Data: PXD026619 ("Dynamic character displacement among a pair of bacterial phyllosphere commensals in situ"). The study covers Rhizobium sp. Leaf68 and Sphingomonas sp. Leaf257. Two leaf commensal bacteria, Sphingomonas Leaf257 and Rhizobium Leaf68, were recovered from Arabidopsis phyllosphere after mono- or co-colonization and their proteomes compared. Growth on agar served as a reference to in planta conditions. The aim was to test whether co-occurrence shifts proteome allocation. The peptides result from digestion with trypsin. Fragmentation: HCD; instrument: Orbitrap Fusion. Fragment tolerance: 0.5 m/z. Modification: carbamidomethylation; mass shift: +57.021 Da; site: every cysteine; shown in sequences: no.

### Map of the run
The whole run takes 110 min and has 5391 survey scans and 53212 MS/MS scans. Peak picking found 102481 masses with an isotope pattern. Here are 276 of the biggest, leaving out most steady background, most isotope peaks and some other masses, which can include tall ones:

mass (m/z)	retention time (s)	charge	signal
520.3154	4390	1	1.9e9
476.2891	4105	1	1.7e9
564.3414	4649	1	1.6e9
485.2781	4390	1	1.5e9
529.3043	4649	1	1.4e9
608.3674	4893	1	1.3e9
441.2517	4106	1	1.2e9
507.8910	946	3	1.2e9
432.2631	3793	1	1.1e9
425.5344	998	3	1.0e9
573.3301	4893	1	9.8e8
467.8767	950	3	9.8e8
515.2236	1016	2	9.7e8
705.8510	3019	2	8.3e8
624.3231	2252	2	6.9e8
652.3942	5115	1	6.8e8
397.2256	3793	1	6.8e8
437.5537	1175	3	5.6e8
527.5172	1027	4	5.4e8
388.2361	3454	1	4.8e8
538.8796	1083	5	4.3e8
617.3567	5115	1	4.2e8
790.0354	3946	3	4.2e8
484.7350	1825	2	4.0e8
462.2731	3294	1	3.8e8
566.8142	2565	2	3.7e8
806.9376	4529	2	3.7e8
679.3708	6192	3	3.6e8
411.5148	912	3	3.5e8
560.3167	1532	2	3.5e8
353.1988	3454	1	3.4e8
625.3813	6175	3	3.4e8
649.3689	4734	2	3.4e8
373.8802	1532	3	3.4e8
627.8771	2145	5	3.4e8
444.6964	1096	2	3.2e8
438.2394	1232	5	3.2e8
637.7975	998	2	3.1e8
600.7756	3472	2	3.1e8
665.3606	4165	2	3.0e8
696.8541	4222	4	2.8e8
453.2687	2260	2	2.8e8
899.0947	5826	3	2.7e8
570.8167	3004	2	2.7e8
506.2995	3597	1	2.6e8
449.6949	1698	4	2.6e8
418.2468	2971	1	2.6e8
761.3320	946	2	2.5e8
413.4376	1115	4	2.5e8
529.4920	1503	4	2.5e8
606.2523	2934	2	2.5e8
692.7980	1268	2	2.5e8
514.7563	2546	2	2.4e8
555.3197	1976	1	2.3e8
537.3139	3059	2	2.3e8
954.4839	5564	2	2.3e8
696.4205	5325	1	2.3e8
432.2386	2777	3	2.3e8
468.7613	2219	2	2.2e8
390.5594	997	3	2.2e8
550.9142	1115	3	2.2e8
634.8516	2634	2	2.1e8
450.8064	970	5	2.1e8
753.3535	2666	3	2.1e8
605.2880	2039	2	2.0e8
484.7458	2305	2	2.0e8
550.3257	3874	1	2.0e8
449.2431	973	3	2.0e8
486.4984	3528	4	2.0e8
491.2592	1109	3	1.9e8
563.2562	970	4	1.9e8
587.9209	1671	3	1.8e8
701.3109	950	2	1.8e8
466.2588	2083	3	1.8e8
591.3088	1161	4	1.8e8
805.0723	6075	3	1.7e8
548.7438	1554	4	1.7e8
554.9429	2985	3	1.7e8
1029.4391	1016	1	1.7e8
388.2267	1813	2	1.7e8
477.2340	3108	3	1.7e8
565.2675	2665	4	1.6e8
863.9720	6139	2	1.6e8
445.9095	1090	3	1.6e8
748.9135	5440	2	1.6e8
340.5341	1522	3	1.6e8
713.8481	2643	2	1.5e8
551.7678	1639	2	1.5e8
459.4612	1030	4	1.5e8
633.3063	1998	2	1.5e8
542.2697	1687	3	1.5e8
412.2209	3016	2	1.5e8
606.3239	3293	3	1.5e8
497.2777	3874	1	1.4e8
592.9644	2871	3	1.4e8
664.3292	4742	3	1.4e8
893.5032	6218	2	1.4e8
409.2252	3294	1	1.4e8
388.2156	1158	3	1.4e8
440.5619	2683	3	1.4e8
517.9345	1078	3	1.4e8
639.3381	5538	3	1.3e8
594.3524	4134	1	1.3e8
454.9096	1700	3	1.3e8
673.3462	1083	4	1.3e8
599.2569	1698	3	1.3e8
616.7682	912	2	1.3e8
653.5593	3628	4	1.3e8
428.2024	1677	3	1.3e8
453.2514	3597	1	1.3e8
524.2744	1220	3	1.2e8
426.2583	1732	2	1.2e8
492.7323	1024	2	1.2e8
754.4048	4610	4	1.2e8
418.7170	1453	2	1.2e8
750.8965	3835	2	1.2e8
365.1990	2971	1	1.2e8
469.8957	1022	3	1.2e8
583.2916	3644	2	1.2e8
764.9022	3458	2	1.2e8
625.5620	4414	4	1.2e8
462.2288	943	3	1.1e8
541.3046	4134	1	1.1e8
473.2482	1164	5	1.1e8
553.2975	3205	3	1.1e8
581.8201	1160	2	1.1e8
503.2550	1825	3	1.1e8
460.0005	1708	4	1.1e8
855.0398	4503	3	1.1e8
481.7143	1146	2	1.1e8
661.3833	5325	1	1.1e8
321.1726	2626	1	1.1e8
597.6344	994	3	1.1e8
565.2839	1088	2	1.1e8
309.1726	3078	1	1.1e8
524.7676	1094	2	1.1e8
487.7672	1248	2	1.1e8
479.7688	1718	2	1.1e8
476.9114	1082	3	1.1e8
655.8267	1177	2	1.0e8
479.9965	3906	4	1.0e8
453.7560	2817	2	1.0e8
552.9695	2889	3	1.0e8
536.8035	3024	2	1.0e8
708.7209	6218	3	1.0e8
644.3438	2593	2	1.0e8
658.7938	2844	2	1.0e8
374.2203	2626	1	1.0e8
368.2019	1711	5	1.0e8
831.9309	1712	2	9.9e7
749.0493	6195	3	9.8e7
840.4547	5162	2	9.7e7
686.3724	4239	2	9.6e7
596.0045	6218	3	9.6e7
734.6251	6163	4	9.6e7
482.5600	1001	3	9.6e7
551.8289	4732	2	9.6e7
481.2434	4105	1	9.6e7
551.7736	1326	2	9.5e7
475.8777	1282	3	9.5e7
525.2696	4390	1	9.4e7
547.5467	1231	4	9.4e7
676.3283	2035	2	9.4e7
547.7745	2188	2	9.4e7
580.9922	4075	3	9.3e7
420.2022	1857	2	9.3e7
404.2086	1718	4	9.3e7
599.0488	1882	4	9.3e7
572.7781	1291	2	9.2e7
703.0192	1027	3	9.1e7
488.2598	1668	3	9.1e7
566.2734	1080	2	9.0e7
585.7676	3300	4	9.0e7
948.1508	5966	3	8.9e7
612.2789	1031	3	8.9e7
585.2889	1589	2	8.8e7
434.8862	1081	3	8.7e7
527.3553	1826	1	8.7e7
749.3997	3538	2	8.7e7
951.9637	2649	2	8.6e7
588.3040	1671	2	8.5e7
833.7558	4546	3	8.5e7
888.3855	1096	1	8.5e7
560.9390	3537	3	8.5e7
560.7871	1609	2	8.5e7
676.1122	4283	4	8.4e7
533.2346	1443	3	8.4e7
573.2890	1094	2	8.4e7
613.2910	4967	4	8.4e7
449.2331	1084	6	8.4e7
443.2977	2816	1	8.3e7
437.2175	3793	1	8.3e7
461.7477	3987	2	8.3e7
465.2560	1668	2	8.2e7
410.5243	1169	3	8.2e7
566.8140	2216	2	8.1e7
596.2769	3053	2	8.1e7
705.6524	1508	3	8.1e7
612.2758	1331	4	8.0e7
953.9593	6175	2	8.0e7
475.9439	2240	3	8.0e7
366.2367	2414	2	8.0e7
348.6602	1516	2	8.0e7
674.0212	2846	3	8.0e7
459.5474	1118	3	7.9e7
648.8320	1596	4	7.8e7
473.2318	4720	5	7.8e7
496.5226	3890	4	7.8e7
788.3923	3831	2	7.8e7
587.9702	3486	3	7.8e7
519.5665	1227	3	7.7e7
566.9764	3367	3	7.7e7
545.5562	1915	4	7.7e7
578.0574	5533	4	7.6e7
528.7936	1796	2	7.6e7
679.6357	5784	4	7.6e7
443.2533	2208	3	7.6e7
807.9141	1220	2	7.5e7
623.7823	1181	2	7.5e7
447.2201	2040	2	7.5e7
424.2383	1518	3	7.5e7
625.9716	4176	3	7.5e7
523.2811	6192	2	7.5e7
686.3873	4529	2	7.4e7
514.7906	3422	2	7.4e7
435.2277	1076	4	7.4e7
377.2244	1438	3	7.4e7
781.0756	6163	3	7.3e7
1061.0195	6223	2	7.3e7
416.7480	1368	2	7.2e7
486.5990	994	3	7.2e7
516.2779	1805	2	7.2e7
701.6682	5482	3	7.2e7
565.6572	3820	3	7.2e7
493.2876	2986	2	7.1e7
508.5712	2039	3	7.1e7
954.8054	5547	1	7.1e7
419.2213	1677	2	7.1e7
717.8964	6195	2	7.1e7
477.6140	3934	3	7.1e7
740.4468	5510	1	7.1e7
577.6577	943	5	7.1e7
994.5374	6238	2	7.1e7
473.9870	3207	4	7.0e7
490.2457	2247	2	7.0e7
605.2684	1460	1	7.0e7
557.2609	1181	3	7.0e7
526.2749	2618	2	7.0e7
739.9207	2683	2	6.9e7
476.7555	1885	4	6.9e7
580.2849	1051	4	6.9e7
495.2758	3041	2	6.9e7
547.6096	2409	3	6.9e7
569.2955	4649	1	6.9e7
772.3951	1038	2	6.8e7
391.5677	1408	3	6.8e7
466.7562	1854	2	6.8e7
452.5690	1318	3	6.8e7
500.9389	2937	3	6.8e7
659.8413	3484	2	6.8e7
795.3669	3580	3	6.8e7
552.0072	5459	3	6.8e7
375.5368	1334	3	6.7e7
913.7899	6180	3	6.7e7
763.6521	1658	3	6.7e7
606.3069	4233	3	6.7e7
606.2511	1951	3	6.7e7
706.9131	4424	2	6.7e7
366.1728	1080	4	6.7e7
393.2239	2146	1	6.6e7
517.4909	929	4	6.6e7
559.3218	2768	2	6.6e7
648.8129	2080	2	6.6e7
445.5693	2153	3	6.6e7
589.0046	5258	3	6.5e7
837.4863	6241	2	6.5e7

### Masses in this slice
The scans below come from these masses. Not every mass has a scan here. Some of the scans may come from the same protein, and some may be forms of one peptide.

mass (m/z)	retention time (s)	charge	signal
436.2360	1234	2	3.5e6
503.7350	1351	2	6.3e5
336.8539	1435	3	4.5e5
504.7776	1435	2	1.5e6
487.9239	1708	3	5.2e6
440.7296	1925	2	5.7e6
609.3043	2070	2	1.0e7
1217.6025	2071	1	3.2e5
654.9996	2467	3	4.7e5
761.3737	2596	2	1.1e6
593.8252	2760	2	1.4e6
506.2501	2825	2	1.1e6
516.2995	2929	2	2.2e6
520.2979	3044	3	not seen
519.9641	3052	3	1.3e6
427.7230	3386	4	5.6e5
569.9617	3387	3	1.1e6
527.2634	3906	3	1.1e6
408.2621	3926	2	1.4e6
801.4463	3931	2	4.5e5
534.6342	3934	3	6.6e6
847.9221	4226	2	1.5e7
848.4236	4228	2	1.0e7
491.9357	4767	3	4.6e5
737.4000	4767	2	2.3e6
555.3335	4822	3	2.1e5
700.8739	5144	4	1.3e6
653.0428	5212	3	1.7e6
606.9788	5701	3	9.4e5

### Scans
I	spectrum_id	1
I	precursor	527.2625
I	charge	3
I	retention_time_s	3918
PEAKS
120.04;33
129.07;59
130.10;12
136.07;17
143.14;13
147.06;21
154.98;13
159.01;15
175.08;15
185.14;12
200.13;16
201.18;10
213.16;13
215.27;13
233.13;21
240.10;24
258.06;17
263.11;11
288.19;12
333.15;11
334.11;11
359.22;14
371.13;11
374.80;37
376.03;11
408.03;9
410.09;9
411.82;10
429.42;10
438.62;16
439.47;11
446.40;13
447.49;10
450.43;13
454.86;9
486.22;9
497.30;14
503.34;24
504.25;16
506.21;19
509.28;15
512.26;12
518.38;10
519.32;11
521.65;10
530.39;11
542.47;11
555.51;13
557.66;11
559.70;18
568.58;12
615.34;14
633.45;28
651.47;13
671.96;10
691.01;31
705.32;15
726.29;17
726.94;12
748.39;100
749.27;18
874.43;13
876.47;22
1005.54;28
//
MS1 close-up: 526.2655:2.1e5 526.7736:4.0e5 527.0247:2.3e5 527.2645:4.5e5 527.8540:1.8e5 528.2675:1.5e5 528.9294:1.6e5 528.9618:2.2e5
Interpreted peaks:
| m/z | ion |
|---|---|
| 748.39 | y(6) |
| 129.07 | b(2) |
| 374.80 | y(6)++ |
| 120.04 | imm F |
| 691.01 | y(11)++ |
| 1005.54 | y(8) |
| 633.45 | y(10)++ |
| 503.34 | y(8)++ |
| 876.47 | y(7) |
| 749.27 | y(6) isotope |
| 726.29 | y(12)++ |
| 200.13 | b(3) |
| 504.25 | y(4) |
| 175.08 | y(1) |
| 651.47 | y(5) |
| 486.22 | y(4)-H2O |
Best match: GAADFIEKPFEAER
Certainty: very high, 99%

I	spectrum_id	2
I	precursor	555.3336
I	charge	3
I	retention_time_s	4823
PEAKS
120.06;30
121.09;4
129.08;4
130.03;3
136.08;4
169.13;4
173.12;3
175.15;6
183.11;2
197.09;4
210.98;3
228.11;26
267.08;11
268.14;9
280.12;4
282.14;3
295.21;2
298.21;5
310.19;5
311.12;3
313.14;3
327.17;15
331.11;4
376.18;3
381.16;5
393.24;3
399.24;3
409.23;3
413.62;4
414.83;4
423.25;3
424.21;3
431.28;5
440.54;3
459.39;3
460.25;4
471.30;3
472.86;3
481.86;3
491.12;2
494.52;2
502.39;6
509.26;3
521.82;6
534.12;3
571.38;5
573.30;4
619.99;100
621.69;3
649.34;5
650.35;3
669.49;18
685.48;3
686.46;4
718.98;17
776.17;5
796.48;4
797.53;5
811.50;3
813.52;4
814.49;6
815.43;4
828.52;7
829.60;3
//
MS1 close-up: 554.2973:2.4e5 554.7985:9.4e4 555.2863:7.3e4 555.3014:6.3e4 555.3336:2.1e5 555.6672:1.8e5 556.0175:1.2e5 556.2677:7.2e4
Interpreted peaks:
| m/z | ion |
|---|---|
| 619.99 | y(11)++ |
| 228.11 | b(2) |
| 669.49 | y(12)++ |
| 718.98 | y(13)++ |
| 327.17 | b(3) |
| 828.52 | y(7) |
| 175.15 | y(1) |
| 460.25 | y(3) |
| 829.60 | y(7) isotope |
Best match: LNVVPVTIPSLAERR
Certainty: very high, 99%

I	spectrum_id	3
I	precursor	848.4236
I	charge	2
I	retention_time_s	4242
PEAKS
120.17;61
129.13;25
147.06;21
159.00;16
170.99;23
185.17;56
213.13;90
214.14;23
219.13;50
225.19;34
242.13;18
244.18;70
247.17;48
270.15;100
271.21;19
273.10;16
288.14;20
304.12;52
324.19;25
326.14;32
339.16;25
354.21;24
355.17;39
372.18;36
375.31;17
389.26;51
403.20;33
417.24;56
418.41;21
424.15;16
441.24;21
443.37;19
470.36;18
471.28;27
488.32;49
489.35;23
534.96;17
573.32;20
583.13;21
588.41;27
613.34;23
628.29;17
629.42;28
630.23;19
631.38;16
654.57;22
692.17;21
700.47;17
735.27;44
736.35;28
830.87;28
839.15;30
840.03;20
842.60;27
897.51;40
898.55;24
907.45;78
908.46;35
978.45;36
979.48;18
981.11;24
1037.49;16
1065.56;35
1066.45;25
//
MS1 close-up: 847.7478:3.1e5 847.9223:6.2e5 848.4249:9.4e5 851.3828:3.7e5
Interpreted peaks:
| m/z | ion |
|---|---|
| 270.15 | b(3) |
| 907.45 | y(8) |
| 244.18 | y(2) |
| 120.17 | imm F |
| 417.24 | b(4) |
| 389.26 | a(4) |
| 488.32 | a(5) |
| 735.27 | y(6) |
| 372.18 | y(3) |
| 978.45 | y(9) |
| 1065.56 | y(10) |
| 908.46 | y(8) isotope |
| 839.15 | prec-H2O++ |
| 588.41 | y(5) |
| 1066.45 | y(10) isotope |
| 129.13 | y(1)-H2O |
| 354.21 | y(3)-H2O |
| 170.99 | b(2) |
| 613.34 | b(6)-NH3 |
| 147.06 | y(1) |
| 418.41 | b(4) isotope |
| 242.13 | a(3) |
| 979.48 | y(9) isotope |
Best match: LGVFVNSAGDFTDQPK isolated at M+1
Certainty: very high, 99%

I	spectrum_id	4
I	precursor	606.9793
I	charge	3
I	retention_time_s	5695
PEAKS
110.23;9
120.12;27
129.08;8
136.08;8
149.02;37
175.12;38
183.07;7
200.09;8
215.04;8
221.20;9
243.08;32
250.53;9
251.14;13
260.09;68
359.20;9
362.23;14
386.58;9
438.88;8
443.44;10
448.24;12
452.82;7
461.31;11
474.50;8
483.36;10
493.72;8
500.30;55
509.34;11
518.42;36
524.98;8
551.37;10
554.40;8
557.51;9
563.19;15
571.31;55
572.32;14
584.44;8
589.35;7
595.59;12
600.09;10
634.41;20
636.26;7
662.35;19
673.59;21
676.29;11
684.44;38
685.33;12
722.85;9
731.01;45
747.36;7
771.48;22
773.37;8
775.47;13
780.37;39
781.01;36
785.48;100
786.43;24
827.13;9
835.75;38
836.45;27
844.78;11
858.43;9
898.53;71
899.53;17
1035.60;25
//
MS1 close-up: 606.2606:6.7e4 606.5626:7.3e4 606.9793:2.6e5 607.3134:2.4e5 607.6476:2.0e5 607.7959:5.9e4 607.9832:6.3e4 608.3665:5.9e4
Interpreted peaks:
| m/z | ion |
|---|---|
| 785.48 | y(7) |
| 898.53 | y(8) |
| 260.09 | b(2) |
| 571.31 | y(5) |
| 500.30 | y(4) |
| 731.01 | y(12)++ |
| 780.37 | y(13)++ |
| 175.12 | y(1) |
| 684.44 | y(6) |
| 518.42 | y(9)++ |
| 243.08 | b(2)-NH3 |
| 120.12 | imm F |
| 1035.60 | y(9) |
| 786.43 | y(7) isotope |
| 771.48 | y(13)-H2O++ |
| 673.59 | y(11)++ |
| 899.53 | y(8) isotope |
| 572.32 | y(5) isotope |
| 685.33 | y(6) isotope |
| 461.31 | b(7)++ |
| 844.78 | y(14)++ |
| 600.09 | y(10)++ |
| 359.20 | b(3) |
| 136.08 | imm Y |
Best match: MQVDFYHLTIAPLDR
Certainty: very high, 99%

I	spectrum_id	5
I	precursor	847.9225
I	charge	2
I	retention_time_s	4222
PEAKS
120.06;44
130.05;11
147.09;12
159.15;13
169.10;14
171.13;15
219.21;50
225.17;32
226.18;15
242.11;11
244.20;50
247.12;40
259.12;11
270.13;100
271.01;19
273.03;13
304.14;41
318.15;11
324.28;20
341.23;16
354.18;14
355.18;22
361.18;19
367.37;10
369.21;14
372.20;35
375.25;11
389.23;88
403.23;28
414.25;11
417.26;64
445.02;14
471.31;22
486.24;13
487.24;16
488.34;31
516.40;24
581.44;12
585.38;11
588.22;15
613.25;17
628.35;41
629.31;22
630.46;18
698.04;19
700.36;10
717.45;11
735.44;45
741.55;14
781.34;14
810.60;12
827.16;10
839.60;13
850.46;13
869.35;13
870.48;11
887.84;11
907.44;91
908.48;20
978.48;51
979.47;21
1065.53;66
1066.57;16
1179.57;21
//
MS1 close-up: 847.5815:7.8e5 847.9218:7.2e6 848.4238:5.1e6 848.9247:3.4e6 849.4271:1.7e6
Interpreted peaks:
| m/z | ion |
|---|---|
| 270.13 | b(3) |
| 907.44 | y(8) |
| 1065.53 | y(10) |
| 417.26 | b(4) |
| 978.48 | y(9) |
| 244.20 | y(2) |
| 735.44 | y(6) |
| 120.06 | imm F |
| 372.20 | y(3) |
| 488.34 | a(5) |
| 516.40 | b(5) |
| 979.47 | y(9) isotope |
| 1179.57 | y(11) |
| 908.48 | y(8) isotope |
| 487.24 | y(4) |
| 1066.57 | y(10) isotope |
| 171.13 | b(2) |
| 588.22 | y(5) |
| 354.18 | y(3)-H2O |
| 850.46 | y(7) |
| 147.09 | y(1) |
| 717.45 | b(7) |
| 700.36 | b(7)-NH3 |
Best match: LGVFVNSAGDFTDQPK
Certainty: very high, 99%

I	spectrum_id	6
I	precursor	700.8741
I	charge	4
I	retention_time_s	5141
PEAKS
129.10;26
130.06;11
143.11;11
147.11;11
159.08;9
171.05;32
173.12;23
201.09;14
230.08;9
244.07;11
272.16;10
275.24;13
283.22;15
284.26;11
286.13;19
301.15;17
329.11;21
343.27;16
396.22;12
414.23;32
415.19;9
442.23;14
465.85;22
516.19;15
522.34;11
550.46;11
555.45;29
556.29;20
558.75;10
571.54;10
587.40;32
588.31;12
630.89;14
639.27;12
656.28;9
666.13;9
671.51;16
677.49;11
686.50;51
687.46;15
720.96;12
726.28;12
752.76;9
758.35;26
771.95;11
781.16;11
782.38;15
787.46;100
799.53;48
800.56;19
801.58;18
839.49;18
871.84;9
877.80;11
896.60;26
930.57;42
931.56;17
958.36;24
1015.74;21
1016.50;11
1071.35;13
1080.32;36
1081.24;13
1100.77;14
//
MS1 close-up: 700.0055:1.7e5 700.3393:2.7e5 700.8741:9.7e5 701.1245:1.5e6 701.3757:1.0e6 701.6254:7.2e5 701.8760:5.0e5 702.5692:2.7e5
Interpreted peaks:
| m/z | ion |
|---|---|
| 787.46 | y(22)+++ |
| 686.50 | y(6) |
| 799.53 | y(7) |
| 930.57 | y(8) |
| 1080.32 | y(20)++ |
| 171.05 | b(2) |
| 414.23 | a(5) |
| 587.40 | y(5) |
| 129.10 | y(1)-H2O |
| 958.36 | y(18)++ |
| 465.85 | y(8)++ |
| 1015.74 | y(19)++ |
| 286.13 | b(3) |
| 800.56 | y(7) isotope |
| 931.56 | y(8) isotope |
| 671.51 | b(14)++ |
| 687.46 | y(6) isotope |
| 630.89 | y(11)++ |
| 442.23 | b(5) |
| 1100.77 | y(10) |
| 275.24 | y(2) |
| 588.31 | y(5) isotope |
| 143.11 | a(2) |
| 147.11 | y(1) |
| 522.34 | y(9)++ |
Best match: LGDGVSLEDGQKAAQACGLMLVAQIKK
Certainty: very high, 99%

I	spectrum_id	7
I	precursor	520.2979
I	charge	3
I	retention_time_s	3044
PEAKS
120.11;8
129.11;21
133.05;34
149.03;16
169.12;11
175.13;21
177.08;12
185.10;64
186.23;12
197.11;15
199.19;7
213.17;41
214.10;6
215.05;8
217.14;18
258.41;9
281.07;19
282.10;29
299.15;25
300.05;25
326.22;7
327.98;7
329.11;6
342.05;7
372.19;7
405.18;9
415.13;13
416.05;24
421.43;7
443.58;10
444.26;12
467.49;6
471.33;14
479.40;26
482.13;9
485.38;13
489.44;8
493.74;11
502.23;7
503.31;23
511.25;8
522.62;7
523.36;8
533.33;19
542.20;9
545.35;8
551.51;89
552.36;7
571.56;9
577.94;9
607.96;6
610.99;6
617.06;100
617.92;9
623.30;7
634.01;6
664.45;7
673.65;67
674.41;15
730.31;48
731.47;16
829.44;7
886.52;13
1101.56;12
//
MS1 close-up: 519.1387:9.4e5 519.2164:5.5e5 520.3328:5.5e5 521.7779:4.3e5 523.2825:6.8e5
Interpreted peaks:
| m/z | ion |
|---|---|
| 617.06 | y(13)++ |
| 551.51 | y(12)++ |
| 673.65 | y(14)++ or y(6) |
| 185.10 | a(2) |
| 730.31 | y(7) or y(15)++ |
| 213.17 | b(2) |
| 479.40 | y(10)++ |
| 299.15 | y(3)-H2O |
| 175.13 | y(1) |
| 886.52 | y(9) |
| 415.13 | y(8)++ or b(9)++ |
| 444.26 | y(9)++ |
| 1101.56 | y(12) |
| 545.35 | y(5) |
| 326.22 | b(3) |
| 664.45 | y(14)-H2O++ |
| 829.44 | y(8) |
| 607.96 | y(13)-H2O++ |
Best match: VLIMGSAGVGKEVAAR isolated at M+1
Certainty: very high, 99%

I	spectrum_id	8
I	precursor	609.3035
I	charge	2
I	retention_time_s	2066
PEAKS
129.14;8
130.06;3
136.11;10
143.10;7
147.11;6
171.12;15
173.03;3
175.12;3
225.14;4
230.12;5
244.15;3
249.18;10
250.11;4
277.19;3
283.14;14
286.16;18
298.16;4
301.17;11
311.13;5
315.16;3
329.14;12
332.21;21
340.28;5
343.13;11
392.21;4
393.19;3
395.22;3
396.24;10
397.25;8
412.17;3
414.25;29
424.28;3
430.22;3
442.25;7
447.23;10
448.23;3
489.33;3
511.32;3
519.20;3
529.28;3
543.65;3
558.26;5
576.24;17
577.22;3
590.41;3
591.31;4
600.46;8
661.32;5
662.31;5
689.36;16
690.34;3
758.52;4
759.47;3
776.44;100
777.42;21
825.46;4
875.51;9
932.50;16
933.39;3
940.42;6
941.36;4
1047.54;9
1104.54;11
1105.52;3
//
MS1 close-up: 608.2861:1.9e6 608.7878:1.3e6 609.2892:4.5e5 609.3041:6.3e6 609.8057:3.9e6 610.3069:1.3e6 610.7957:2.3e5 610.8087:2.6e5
Against scan 6, this peptide measures about 1582.87 Da lighter. Shared peaks include scan 6's b(2), b(3), b(5) and y(1).
Interpreted peaks:
| m/z | ion |
|---|---|
| 776.44 | y(7) |
| 414.25 | a(5) |
| 777.42 | y(7) isotope |
| 332.21 | y(3) |
| 286.16 | b(3) |
| 576.24 | y(5) |
| 689.36 | y(6) |
| 932.50 | y(9) |
| 171.12 | b(2) |
| 343.13 | b(4) |
| 1104.54 | y(11) |
| 447.23 | y(4) |
| 1047.54 | y(10) |
| 875.51 | y(8) |
| 600.46 | prec-H2O++ |
| 129.14 | y(1)-H2O |
| 143.10 | a(2) |
| 442.25 | b(5) |
| 147.11 | y(1) |
| 558.26 | y(5)-H2O |
| 529.28 | b(6) |
| 933.39 | y(9) isotope |
| 448.23 | y(4) isotope |
| 1105.52 | y(11) isotope |
| 690.34 | y(6) isotope |
| 430.22 | y(4)-NH3 |
| 577.22 | y(5) isotope |
| 424.28 | b(5)-H2O |
| 511.32 | b(6)-H2O |
Best match: LGDGVSLEDGQK
Certainty: very high, 99%

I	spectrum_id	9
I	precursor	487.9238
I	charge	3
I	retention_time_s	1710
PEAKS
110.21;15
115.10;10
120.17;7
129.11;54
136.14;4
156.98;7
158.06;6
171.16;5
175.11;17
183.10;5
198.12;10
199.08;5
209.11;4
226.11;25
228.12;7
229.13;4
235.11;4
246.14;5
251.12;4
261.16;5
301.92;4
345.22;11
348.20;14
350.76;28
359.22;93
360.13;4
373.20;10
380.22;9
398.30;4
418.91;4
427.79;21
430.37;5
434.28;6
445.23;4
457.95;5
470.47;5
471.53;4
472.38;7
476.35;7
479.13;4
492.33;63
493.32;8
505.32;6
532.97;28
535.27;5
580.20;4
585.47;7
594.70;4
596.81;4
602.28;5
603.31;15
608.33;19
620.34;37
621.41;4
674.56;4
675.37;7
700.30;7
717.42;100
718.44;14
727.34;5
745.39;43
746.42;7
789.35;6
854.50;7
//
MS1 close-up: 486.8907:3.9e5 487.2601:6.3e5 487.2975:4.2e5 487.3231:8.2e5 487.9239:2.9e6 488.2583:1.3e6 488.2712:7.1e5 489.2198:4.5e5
Interpreted peaks:
| m/z | ion |
|---|---|
| 717.42 | b(7) |
| 359.22 | b(7)++ |
| 745.39 | y(7) |
| 175.11 | y(1) |
| 718.44 | b(7) isotope |
| 373.20 | y(7)++ |
| 746.42 | y(7) isotope |
| 183.10 | b(2)-H2O |
| 602.28 | b(6) |
| 398.30 | b(4)-H2O |
Best match: LSKSEGDSGLAELR
Certainty: low, 45%

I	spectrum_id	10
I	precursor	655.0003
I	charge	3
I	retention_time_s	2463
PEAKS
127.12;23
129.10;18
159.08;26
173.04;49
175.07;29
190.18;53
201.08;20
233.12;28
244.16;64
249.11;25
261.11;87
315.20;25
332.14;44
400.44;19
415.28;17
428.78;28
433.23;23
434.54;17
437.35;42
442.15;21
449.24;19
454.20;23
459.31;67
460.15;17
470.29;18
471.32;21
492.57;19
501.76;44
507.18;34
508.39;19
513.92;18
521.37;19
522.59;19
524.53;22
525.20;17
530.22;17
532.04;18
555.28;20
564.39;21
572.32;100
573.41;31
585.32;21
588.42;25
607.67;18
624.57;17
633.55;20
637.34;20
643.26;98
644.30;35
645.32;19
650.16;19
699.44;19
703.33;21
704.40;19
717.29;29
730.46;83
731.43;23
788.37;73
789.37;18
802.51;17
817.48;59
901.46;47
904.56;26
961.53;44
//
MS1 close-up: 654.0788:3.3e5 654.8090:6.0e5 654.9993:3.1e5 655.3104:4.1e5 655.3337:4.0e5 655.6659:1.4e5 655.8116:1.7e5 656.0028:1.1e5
Interpreted peaks:
| m/z | ion |
|---|---|
| 572.32 | y(5) or b(6) |
| 643.26 | y(6) |
| 730.46 | y(7) |
| 788.37 | b(8) |
| 459.31 | y(4) |
| 817.48 | y(8) |
| 901.46 | b(9) |
| 501.76 | b(10)++ |
| 961.53 | y(10) |
| 644.30 | y(6) isotope |
| 175.07 | y(1) |
| 904.56 | y(9) |
| 159.08 | b(2) |
| 588.42 | y(12)++ |
| 731.43 | y(7) isotope |
| 555.28 | b(6)-NH3 or y(5)-NH3 |
| 521.37 | b(11)-H2O++ |
| 789.37 | b(8) isotope |
| 532.04 | y(11)++ |
| 530.22 | b(11)++ |
| 460.15 | y(4) isotope |
| 415.28 | a(5) |
Best match: ASAGRETDLTGSSSAINGIR
Certainty: very high, 99%

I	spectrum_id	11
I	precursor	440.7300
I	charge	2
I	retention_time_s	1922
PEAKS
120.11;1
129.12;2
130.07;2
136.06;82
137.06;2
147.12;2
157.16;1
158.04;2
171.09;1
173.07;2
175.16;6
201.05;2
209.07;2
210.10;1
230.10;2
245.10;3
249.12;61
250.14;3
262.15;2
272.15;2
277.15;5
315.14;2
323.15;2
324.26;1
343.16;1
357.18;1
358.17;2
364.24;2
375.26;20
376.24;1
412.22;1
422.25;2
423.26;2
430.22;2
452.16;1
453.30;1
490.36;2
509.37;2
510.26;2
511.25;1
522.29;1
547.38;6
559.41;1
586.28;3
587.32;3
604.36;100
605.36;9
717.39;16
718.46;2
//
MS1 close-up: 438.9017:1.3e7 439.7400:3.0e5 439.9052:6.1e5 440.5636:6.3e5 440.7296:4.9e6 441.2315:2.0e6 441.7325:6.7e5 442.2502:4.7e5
Interpreted peaks:
| m/z | ion |
|---|---|
| 604.36 | y(6) |
| 249.12 | a(2) |
| 375.26 | y(3) |
| 717.39 | y(7) |
| 605.36 | y(6) isotope |
| 175.16 | y(1) |
| 547.38 | y(5) |
| 277.15 | b(2) |
| 587.32 | y(6)-NH3 |
| 586.28 | y(6)-H2O |
| 245.10 | y(2)-NH3 |
| 490.36 | y(4) |
| 718.46 | y(7) isotope |
| 376.24 | y(3) isotope |
Best match: YLGGDLSR
Certainty: very high, 99%

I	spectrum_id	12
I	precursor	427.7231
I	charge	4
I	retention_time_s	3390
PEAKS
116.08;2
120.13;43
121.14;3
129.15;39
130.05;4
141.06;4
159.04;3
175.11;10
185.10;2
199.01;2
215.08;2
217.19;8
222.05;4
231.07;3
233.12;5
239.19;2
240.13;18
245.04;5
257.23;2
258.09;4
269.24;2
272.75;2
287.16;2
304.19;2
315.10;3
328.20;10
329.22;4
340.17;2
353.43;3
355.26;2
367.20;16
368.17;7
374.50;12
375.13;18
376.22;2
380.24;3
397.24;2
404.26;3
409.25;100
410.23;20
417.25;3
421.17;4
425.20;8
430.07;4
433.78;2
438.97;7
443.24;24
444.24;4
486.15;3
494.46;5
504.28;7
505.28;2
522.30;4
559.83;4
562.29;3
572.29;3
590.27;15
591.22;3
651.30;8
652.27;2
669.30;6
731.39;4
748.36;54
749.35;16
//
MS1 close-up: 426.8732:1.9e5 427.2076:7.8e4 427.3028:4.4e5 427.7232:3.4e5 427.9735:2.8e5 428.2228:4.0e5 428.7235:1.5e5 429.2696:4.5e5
Against scan 1, the neutral mass is about 128.10 Da heavier. Shared peaks include that scan's y(1), y(4), y(5) and y(6). Moved by the same mass: that scan's b(2) to 257.23 (b(3) here), b(3) to 328.20 (b(4) here).
Interpreted peaks:
| m/z | ion |
|---|---|
| 748.36 | y(6) |
| 120.13 | imm F |
| 129.15 | b(3)++ |
| 443.24 | b(5) |
| 240.13 | b(3)-NH3 |
| 375.13 | y(3) |
| 749.35 | y(6) isotope |
| 590.27 | b(6) |
| 175.11 | y(1) |
| 328.20 | b(4) |
| 651.30 | y(5) |
| 425.20 | b(5)-H2O |
| 504.28 | y(4) |
| 444.24 | b(5) isotope |
| 559.83 | y(9)++ |
| 591.22 | b(6) isotope |
| 572.29 | b(6)-H2O |
| 505.28 | y(4) isotope |
| 257.23 | b(3) |
| 376.22 | y(3) isotope |
| 652.27 | y(5) isotope |
| 239.19 | b(3)-H2O |
| 304.19 | y(2) |
Best match: KGAADFIEKPFEAER
Certainty: very high, 99%

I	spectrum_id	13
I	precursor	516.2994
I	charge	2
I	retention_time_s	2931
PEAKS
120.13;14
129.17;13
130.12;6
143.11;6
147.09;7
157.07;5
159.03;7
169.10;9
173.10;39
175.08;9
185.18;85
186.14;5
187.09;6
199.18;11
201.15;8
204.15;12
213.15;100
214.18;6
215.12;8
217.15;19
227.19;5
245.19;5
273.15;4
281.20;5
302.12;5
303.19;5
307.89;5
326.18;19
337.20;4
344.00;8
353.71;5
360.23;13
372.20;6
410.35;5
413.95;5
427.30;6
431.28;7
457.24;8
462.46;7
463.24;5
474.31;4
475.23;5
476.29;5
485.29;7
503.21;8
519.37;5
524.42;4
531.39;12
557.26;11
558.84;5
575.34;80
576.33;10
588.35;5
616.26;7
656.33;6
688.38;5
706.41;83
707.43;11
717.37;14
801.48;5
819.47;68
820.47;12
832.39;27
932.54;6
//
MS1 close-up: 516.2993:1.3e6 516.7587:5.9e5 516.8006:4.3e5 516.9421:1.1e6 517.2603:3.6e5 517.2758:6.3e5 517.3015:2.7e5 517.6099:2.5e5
Interpreted peaks:
| m/z | ion |
|---|---|
| 213.15 | b(2) |
| 185.18 | a(2) |
| 706.41 | y(8) |
| 575.34 | y(7) |
| 819.47 | y(9) |
| 326.18 | b(3) |
| 360.23 | y(4) |
| 129.17 | y(1)-H2O |
| 204.15 | y(2) |
| 820.47 | y(9) isotope |
| 557.26 | y(7)-H2O |
| 707.43 | y(8) isotope |
| 576.33 | y(7) isotope |
| 457.24 | b(4) |
| 431.28 | y(5) |
| 147.09 | y(1) |
| 187.09 | y(2)-NH3 |
| 932.54 | y(10) |
| 303.19 | y(3) |
| 688.38 | y(8)-H2O |
| 410.35 | y(9)++ |
| 353.71 | y(8)++ |
| 801.48 | y(9)-H2O |
Best match: VLIMGSAGVGK
Certainty: very high, 99%

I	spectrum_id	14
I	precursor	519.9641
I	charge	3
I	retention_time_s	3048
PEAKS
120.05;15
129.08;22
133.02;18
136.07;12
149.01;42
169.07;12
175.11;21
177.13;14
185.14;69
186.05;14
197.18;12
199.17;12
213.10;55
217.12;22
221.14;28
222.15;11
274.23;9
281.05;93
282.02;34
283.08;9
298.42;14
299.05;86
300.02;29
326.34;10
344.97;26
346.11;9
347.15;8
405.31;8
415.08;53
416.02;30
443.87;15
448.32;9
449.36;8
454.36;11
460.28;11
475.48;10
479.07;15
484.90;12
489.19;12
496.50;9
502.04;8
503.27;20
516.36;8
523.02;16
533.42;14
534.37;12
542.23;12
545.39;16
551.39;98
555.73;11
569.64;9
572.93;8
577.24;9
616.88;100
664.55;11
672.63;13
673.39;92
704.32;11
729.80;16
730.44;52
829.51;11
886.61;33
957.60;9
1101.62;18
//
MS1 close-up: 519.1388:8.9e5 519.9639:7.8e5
Relative to scan 13, the neutral mass is about 526.29 Da heavier. The peaks in common include that scan's b(2) and b(3). Moved by the same mass: scan 13's y(1) to 673.39 (y(6) here), y(2) to 730.44 (y(7) here), y(3) to 829.51 (y(8) here), y(4) to 886.61 (y(9) here), y(5) to 957.60 (y(10) here).
Interpreted peaks:
| m/z | ion |
|---|---|
| 616.88 | y(13)++ |
| 551.39 | y(12)++ |
| 673.39 | y(6) |
| 299.05 | y(3)-H2O |
| 185.14 | a(2) |
| 213.10 | b(2) |
| 415.08 | b(9)++ or y(8)++ |
| 730.44 | y(7) |
| 886.61 | y(9) |
| 175.11 | y(1) |
| 1101.62 | y(12) |
| 545.39 | y(5) |
| 729.80 | y(15)++ |
| 523.02 | y(11)++ |
| 829.51 | y(8) |
| 326.34 | b(3) |
| 957.60 | y(10) |
Best match: VLIMGSAGVGKEVAAR
Certainty: very high, 99%

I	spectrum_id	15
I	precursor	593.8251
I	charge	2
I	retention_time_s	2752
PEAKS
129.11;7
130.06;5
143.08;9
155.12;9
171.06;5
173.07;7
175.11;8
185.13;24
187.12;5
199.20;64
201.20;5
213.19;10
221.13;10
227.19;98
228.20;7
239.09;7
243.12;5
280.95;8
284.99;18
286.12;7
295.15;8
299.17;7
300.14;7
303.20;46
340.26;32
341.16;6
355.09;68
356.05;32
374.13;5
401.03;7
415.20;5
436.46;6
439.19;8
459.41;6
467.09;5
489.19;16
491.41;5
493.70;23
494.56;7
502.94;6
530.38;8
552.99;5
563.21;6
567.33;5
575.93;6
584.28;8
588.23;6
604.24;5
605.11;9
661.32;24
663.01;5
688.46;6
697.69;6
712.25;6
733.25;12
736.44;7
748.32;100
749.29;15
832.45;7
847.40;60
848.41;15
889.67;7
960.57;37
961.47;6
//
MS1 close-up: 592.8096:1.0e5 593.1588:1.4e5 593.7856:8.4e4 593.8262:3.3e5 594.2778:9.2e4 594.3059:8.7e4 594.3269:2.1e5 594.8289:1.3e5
Interpreted peaks:
| m/z | ion |
|---|---|
| 748.32 | y(7) |
| 227.19 | b(2) |
| 199.20 | a(2) |
| 847.40 | y(8) |
| 303.20 | y(2) |
| 960.57 | y(9) |
| 340.26 | b(3) |
| 661.32 | y(6) |
| 489.19 | y(4) |
| 848.41 | y(8) isotope |
| 749.29 | y(7) isotope |
| 175.11 | y(1) |
| 961.47 | y(9) isotope |
| 604.24 | y(5) |
Best match: LLIVSGDADQR
Certainty: very high, 99%

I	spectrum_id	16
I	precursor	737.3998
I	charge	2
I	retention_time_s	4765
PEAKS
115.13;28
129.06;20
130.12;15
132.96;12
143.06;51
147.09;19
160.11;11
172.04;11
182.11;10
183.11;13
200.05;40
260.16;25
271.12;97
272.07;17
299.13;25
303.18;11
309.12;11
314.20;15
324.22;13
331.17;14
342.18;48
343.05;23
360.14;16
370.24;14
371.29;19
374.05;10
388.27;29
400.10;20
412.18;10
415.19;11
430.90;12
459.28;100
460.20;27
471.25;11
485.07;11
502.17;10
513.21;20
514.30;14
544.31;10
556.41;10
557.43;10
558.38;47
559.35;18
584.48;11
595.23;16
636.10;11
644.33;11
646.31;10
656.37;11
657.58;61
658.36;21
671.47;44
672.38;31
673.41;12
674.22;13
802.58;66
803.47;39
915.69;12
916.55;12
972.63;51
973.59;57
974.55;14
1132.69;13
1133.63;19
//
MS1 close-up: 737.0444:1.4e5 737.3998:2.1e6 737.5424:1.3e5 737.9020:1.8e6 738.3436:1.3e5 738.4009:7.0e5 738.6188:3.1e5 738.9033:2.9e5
Interpreted peaks:
| m/z | ion |
|---|---|
| 459.28 | y(4) |
| 271.12 | b(3) |
| 802.58 | y(7) |
| 143.06 | b(2) |
| 972.63 | y(9) |
| 342.18 | b(4) |
| 558.38 | y(5) |
| 671.47 | y(6) |
| 803.47 | y(7) isotope |
| 388.27 | y(3) |
| 115.13 | a(2) |
| 460.20 | y(4) isotope |
| 260.16 | y(2) |
| 129.06 | y(1)-H2O |
| 371.29 | y(3)-NH3 |
| 147.09 | y(1) |
| 314.20 | a(4) |
| 370.24 | y(3)-H2O |
| 324.22 | b(4)-H2O |
| 1132.69 | y(10) |
| 916.55 | b(9) |
| 915.69 | y(8) |
| 644.33 | a(7) |
| 502.17 | b(5) |
Best match: AAQACGLMLVAQIK
Certainty: very high, 99%

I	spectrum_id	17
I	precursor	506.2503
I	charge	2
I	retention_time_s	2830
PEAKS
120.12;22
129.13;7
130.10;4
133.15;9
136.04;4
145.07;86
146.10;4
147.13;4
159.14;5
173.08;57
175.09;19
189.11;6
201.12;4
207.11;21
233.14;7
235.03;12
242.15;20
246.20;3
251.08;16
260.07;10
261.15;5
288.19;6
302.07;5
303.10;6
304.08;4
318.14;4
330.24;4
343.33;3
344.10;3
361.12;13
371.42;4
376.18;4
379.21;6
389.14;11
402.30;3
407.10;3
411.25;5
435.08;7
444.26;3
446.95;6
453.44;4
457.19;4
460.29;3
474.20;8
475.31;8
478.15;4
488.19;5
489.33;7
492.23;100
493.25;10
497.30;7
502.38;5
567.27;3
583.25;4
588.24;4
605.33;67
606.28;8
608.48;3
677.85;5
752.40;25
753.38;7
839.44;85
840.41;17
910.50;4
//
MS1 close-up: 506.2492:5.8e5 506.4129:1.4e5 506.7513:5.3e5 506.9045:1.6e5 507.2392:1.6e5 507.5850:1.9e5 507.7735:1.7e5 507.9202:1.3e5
Interpreted peaks:
| m/z | ion |
|---|---|
| 492.23 | y(4) |
| 145.07 | a(2) |
| 839.44 | y(7) |
| 605.33 | y(5) |
| 173.08 | b(2) |
| 752.40 | y(6) |
| 120.12 | imm F |
| 242.15 | b(3)-H2O |
| 175.09 | y(1) |
| 840.41 | y(7) isotope |
| 389.14 | b(4)-H2O |
| 260.07 | b(3) |
| 493.25 | y(4) isotope |
| 606.28 | y(5) isotope |
| 474.20 | y(4)-H2O |
| 753.38 | y(6) isotope |
| 379.21 | a(4) |
| 588.24 | y(5)-NH3 |
| 910.50 | y(8) |
| 407.10 | b(4) |
Best match: TASFIGMER
Certainty: very high, 99%

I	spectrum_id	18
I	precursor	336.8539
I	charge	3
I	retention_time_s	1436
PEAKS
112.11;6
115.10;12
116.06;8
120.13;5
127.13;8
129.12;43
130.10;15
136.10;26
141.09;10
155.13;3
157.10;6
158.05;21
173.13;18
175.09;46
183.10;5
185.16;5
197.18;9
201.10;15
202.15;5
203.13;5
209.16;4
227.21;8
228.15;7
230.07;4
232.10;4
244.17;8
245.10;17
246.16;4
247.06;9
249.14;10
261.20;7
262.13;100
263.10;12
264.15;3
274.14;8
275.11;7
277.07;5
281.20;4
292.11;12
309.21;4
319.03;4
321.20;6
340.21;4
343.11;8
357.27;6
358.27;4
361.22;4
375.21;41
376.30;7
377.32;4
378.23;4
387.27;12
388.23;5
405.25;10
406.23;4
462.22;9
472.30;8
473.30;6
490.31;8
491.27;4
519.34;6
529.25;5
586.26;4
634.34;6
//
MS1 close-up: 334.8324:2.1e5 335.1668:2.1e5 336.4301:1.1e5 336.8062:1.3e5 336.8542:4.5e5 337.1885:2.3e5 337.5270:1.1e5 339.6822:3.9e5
Relative to scan 11, this peptide measures about 128.09 Da heavier. Recurring here: scan 11's y(1), y(3) and y(4). Shifted by that mass: scan 11's b(2) to 405.25 (b(3) here).
Interpreted peaks:
| m/z | ion |
|---|---|
| 262.13 | y(2) |
| 175.09 | y(1) |
| 375.21 | y(3) |
| 136.10 | imm Y |
| 158.05 | y(1)-NH3 |
| 245.10 | y(2)-NH3 |
| 387.27 | b(3)-H2O |
| 292.11 | b(2) |
| 405.25 | b(3) |
| 462.22 | b(4) |
| 490.31 | y(4) |
| 244.17 | y(2)-H2O |
| 376.30 | y(3) isotope |
| 634.34 | b(6) |
| 519.34 | b(5) |
| 157.10 | y(1)-H2O |
Best match: KYLGGDLSR
Certainty: very high, 98%

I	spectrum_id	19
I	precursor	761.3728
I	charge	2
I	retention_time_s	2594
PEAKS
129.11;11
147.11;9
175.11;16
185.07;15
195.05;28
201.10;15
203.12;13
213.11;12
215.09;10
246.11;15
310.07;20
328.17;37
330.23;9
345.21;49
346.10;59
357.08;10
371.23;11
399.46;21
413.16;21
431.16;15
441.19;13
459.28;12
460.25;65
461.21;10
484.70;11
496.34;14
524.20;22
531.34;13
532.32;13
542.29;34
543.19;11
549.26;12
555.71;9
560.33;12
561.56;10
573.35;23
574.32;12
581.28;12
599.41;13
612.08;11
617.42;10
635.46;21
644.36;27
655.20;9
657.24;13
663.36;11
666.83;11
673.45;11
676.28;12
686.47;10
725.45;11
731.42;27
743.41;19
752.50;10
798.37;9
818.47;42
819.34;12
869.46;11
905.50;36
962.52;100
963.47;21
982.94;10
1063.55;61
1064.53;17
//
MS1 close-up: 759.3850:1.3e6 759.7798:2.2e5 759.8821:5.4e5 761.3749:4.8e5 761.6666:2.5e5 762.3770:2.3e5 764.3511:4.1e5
Interpreted peaks:
| m/z | ion |
|---|---|
| 962.52 | y(10) |
| 460.25 | y(4) |
| 1063.55 | y(11) |
| 346.10 | b(3) |
| 345.21 | y(3) |
| 818.47 | y(8) |
| 328.17 | b(3)-H2O |
| 905.50 | y(9) |
| 542.29 | b(5)-H2O |
| 644.36 | y(6) |
| 731.42 | y(7) |
| 573.35 | y(5) |
| 963.47 | y(10) isotope |
| 1064.53 | y(11) isotope |
| 175.11 | y(1) |
| 431.16 | a(4) |
| 441.19 | b(4)-H2O |
| 532.32 | y(11)++ or a(5) |
| 203.12 | a(2) |
| 819.34 | y(8) isotope |
| 676.28 | a(7) |
| 574.32 | y(5) isotope |
| 560.33 | b(5) |
| 213.11 | b(2)-H2O |
| 459.28 | b(4) |
| 543.19 | b(5)-H2O isotope |
| 752.50 | prec-H2O++ |
| 461.21 | y(4) isotope |
| 617.42 | b(6) |
Best match: ETDLTGSSSAIN(+0.98)GIR
Certainty: very high, 99%

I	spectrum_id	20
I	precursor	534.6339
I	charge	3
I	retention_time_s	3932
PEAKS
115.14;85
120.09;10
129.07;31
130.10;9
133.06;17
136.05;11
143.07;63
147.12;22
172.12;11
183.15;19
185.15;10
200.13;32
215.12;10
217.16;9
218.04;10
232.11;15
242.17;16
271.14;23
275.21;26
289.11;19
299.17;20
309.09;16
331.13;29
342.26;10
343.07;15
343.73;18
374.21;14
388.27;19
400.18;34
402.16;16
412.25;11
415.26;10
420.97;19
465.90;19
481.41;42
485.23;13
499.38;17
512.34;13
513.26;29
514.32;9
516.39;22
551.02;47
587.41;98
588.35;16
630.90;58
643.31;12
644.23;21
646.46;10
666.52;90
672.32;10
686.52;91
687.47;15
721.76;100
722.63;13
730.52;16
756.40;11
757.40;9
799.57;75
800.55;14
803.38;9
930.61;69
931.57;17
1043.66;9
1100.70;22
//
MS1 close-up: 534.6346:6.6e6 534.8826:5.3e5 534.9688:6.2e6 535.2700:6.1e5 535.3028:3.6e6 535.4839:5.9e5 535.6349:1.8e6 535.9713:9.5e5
Relative to scan 16, the neutral mass is about 128.09 Da heavier. The peaks in common include scan 16's b(2), b(3), b(4) and y(1). Shifted by that mass: scan 16's y(2) to 388.27 (y(3) here), y(3) to 516.39 (y(4) here), y(4) to 587.41 (y(5) here), y(5) to 686.52 (y(6) here), y(6) to 799.57 (y(7) here).
Interpreted peaks:
| m/z | ion |
|---|---|
| 587.41 | y(5) |
| 686.52 | y(6) |
| 666.52 | y(12)++ |
| 115.14 | a(2) |
| 799.57 | y(7) |
| 930.61 | y(8) |
| 143.07 | b(2) |
| 630.90 | y(11)++ |
| 551.02 | y(10)++ |
| 400.18 | y(7)++ |
| 129.07 | y(1)-H2O |
| 275.21 | y(2) |
| 271.14 | b(3) |
| 147.12 | y(1) |
| 1100.70 | y(10) |
| 516.39 | y(4) |
| 388.27 | y(3) |
| 465.90 | y(8)++ |
| 343.73 | y(6)++ |
| 931.57 | y(8) isotope |
| 499.38 | y(4)-NH3 or b(10)-H2O++ |
| 730.52 | y(13)++ |
| 588.35 | y(5) isotope |
| 402.16 | b(8)++ |
| 687.47 | y(6) isotope |
| 800.55 | y(7) isotope |
| 485.23 | b(5)-NH3 |
| 672.32 | b(7) |
| 342.26 | b(4) |
| 1043.66 | y(9) |
| 803.38 | b(8) |
Best match: AAQACGLMLVAQIKK
Certainty: very high, 99%

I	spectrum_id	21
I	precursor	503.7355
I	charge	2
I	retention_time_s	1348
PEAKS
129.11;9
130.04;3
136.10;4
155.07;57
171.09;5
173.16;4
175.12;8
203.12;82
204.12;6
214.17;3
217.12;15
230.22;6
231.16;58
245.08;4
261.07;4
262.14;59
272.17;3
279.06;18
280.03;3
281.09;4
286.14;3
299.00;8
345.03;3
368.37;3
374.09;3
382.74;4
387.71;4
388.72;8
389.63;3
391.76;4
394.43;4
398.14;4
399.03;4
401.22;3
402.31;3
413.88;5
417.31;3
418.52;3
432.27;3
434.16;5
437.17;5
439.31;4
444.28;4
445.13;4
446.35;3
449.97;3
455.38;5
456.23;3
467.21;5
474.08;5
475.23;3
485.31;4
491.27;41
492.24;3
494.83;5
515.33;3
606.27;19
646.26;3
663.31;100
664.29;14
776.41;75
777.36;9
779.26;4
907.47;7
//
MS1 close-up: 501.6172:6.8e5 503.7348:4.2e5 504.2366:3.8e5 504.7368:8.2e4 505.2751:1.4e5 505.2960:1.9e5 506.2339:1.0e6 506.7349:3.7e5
Interpreted peaks:
| m/z | ion |
|---|---|
| 663.31 | y(7) |
| 203.12 | a(2) |
| 776.41 | y(8) |
| 262.14 | y(2) |
| 231.16 | b(2) |
| 491.27 | y(5) |
| 606.27 | y(6) |
| 664.29 | y(7) isotope |
| 777.36 | y(8) isotope |
| 175.12 | y(1) |
| 388.72 | y(8)++ |
| 907.47 | y(9) |
| 434.16 | y(4) |
| 492.24 | y(5) isotope |
| 646.26 | y(7)-NH3 |
| 417.31 | y(4)-NH3 |
| 401.22 | b(4) |
Best match: VMIGDGGDSR
Certainty: very high, 99%

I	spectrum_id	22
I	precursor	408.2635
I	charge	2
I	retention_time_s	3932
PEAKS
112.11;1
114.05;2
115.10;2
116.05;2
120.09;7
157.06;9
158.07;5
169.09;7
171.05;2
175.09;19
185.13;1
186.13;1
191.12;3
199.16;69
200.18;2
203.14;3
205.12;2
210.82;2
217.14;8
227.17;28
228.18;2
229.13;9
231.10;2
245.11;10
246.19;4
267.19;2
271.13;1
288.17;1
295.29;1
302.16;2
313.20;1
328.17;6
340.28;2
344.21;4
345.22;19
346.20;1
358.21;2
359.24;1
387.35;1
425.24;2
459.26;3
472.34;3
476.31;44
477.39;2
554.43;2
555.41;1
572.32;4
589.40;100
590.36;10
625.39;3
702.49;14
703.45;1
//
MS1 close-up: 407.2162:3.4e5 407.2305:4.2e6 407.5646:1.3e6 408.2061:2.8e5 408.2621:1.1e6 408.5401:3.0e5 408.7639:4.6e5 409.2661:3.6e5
Interpreted peaks:
| m/z | ion |
|---|---|
| 589.40 | y(5) |
| 199.16 | a(2) |
| 476.31 | y(4) |
| 227.17 | b(2) |
| 345.22 | y(3) |
| 175.09 | y(1) |
| 702.49 | y(6) |
| 590.36 | y(5) isotope |
| 229.13 | y(2)-NH3 |
| 157.06 | y(1)-H2O |
| 328.17 | y(3)-NH3 |
| 246.19 | y(2) |
| 572.32 | y(5)-NH3 |
| 459.26 | y(4)-NH3 |
| 477.39 | y(4) isotope |
| 703.45 | y(6) isotope |
Best match: LLLMVAR
Certainty: very high, 98%

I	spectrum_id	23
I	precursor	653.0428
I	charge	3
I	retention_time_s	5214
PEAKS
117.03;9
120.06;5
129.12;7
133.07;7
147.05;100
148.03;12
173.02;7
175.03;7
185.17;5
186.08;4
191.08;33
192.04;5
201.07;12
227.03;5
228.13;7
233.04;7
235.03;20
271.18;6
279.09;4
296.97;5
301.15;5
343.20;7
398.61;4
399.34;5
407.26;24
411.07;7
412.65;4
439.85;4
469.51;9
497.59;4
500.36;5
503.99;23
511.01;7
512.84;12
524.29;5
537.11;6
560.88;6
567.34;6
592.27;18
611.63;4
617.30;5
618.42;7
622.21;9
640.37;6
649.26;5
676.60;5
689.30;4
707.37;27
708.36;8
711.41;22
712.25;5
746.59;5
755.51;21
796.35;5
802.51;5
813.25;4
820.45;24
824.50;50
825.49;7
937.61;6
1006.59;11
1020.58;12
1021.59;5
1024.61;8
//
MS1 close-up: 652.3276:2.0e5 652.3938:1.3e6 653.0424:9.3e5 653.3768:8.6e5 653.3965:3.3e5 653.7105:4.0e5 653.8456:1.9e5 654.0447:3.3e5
Interpreted peaks: no assignments
Best match: unknown

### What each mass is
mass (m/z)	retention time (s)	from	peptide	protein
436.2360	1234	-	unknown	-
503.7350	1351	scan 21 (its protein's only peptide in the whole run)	VMIGDGGDSR	MAPEG family protein (A0ABU5LQX2) (rests on one peptide)
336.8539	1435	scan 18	KYLGGDLSR	Endoribonuclease (A0A147I448)
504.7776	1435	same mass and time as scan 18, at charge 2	KYLGGDLSR	Endoribonuclease (A0A147I448)
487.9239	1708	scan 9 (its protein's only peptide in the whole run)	LSKSEGDSGLAELR (only a guess)	Glutamyl-Q tRNA(Asp) synthetase (A0AAE2SXK2), if the peptide is right (rests on one peptide)
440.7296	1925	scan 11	YLGGDLSR	Endoribonuclease (A0A147I448)
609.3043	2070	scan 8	LGDGVSLEDGQK	Endoribonuclease (A0A147I448)
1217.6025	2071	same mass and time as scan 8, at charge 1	LGDGVSLEDGQK	Endoribonuclease (A0A147I448)
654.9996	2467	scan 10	ASAGRETDLTGSSSAINGIR	Sigma-54 dependent transcriptional regulator (A0ABU5LLI1)
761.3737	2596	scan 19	ETDLTGSSSAIN(+0.98)GIR	Sigma-54 dependent transcriptional regulator (A0ABU5LLI1)
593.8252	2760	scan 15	LLIVSGDADQR	DNA polymerase III subunit chi (A0ABU5LL36)
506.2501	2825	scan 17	TASFIGMER	Sigma-54 dependent transcriptional regulator (A0ABU5LLI1)
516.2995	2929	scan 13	VLIMGSAGVGK	Sigma-54 dependent transcriptional regulator (A0ABU5LLI1)
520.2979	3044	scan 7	VLIMGSAGVGKEVAAR isolated at M+1	Sigma-54 dependent transcriptional regulator (A0ABU5LLI1)
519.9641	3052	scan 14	VLIMGSAGVGKEVAAR	Sigma-54 dependent transcriptional regulator (A0ABU5LLI1)
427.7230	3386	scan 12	KGAADFIEKPFEAER	Sigma-54 dependent transcriptional regulator (A0ABU5LLI1)
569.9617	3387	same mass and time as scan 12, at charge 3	KGAADFIEKPFEAER	Sigma-54 dependent transcriptional regulator (A0ABU5LLI1)
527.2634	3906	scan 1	GAADFIEKPFEAER	Sigma-54 dependent transcriptional regulator (A0ABU5LLI1)
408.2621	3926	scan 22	LLLMVAR	Sigma-54 dependent transcriptional regulator (A0ABU5LLI1)
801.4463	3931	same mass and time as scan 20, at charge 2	AAQACGLMLVAQIKK	Endoribonuclease (A0A147I448)
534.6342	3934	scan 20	AAQACGLMLVAQIKK	Endoribonuclease (A0A147I448)
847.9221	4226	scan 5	LGVFVNSAGDFTDQPK	a variant or close relative of Endoribonuclease (A0A147I448)
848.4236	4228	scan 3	LGVFVNSAGDFTDQPK isolated at M+1	a variant or close relative of Endoribonuclease (A0A147I448)
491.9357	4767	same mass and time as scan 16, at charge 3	AAQACGLMLVAQIK	Endoribonuclease (A0A147I448)
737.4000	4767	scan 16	AAQACGLMLVAQIK	Endoribonuclease (A0A147I448)
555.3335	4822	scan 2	LNVVPVTIPSLAERR	Sigma-54 dependent transcriptional regulator (A0ABU5LLI1)
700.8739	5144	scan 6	LGDGVSLEDGQKAAQACGLMLVAQIKK	Endoribonuclease (A0A147I448)
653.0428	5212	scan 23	unknown	-
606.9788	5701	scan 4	MQVDFYHLTIAPLDR	DNA polymerase III subunit chi (A0ABU5LL36)

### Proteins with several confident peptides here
- Scans 1, 2, 7, 10, 12, 13, 14, 17, 19 and 22: 9 peptides of Sigma-54 dependent transcriptional regulator (N4G62_01040, A0ABU5LLI1, Sphingomonas sanguinis). These scans cover residues 97-118, 134-153, 166-181, 299-313 and 432-440 of its 458 residues.
- Scans 3, 5, 6, 8, 11, 16, 18 and 20: 7 peptides of Endoribonuclease (NS319_03730, A0A147I448, Sphingomonas sanguinis) or of its close relatives.
- Scans 4 and 15: 2 peptides of DNA polymerase III subunit chi (N4G62_01185, A0ABU5LL36, Sphingomonas sanguinis). These scans cover residues 1-15 and 31-41 of its 146 residues.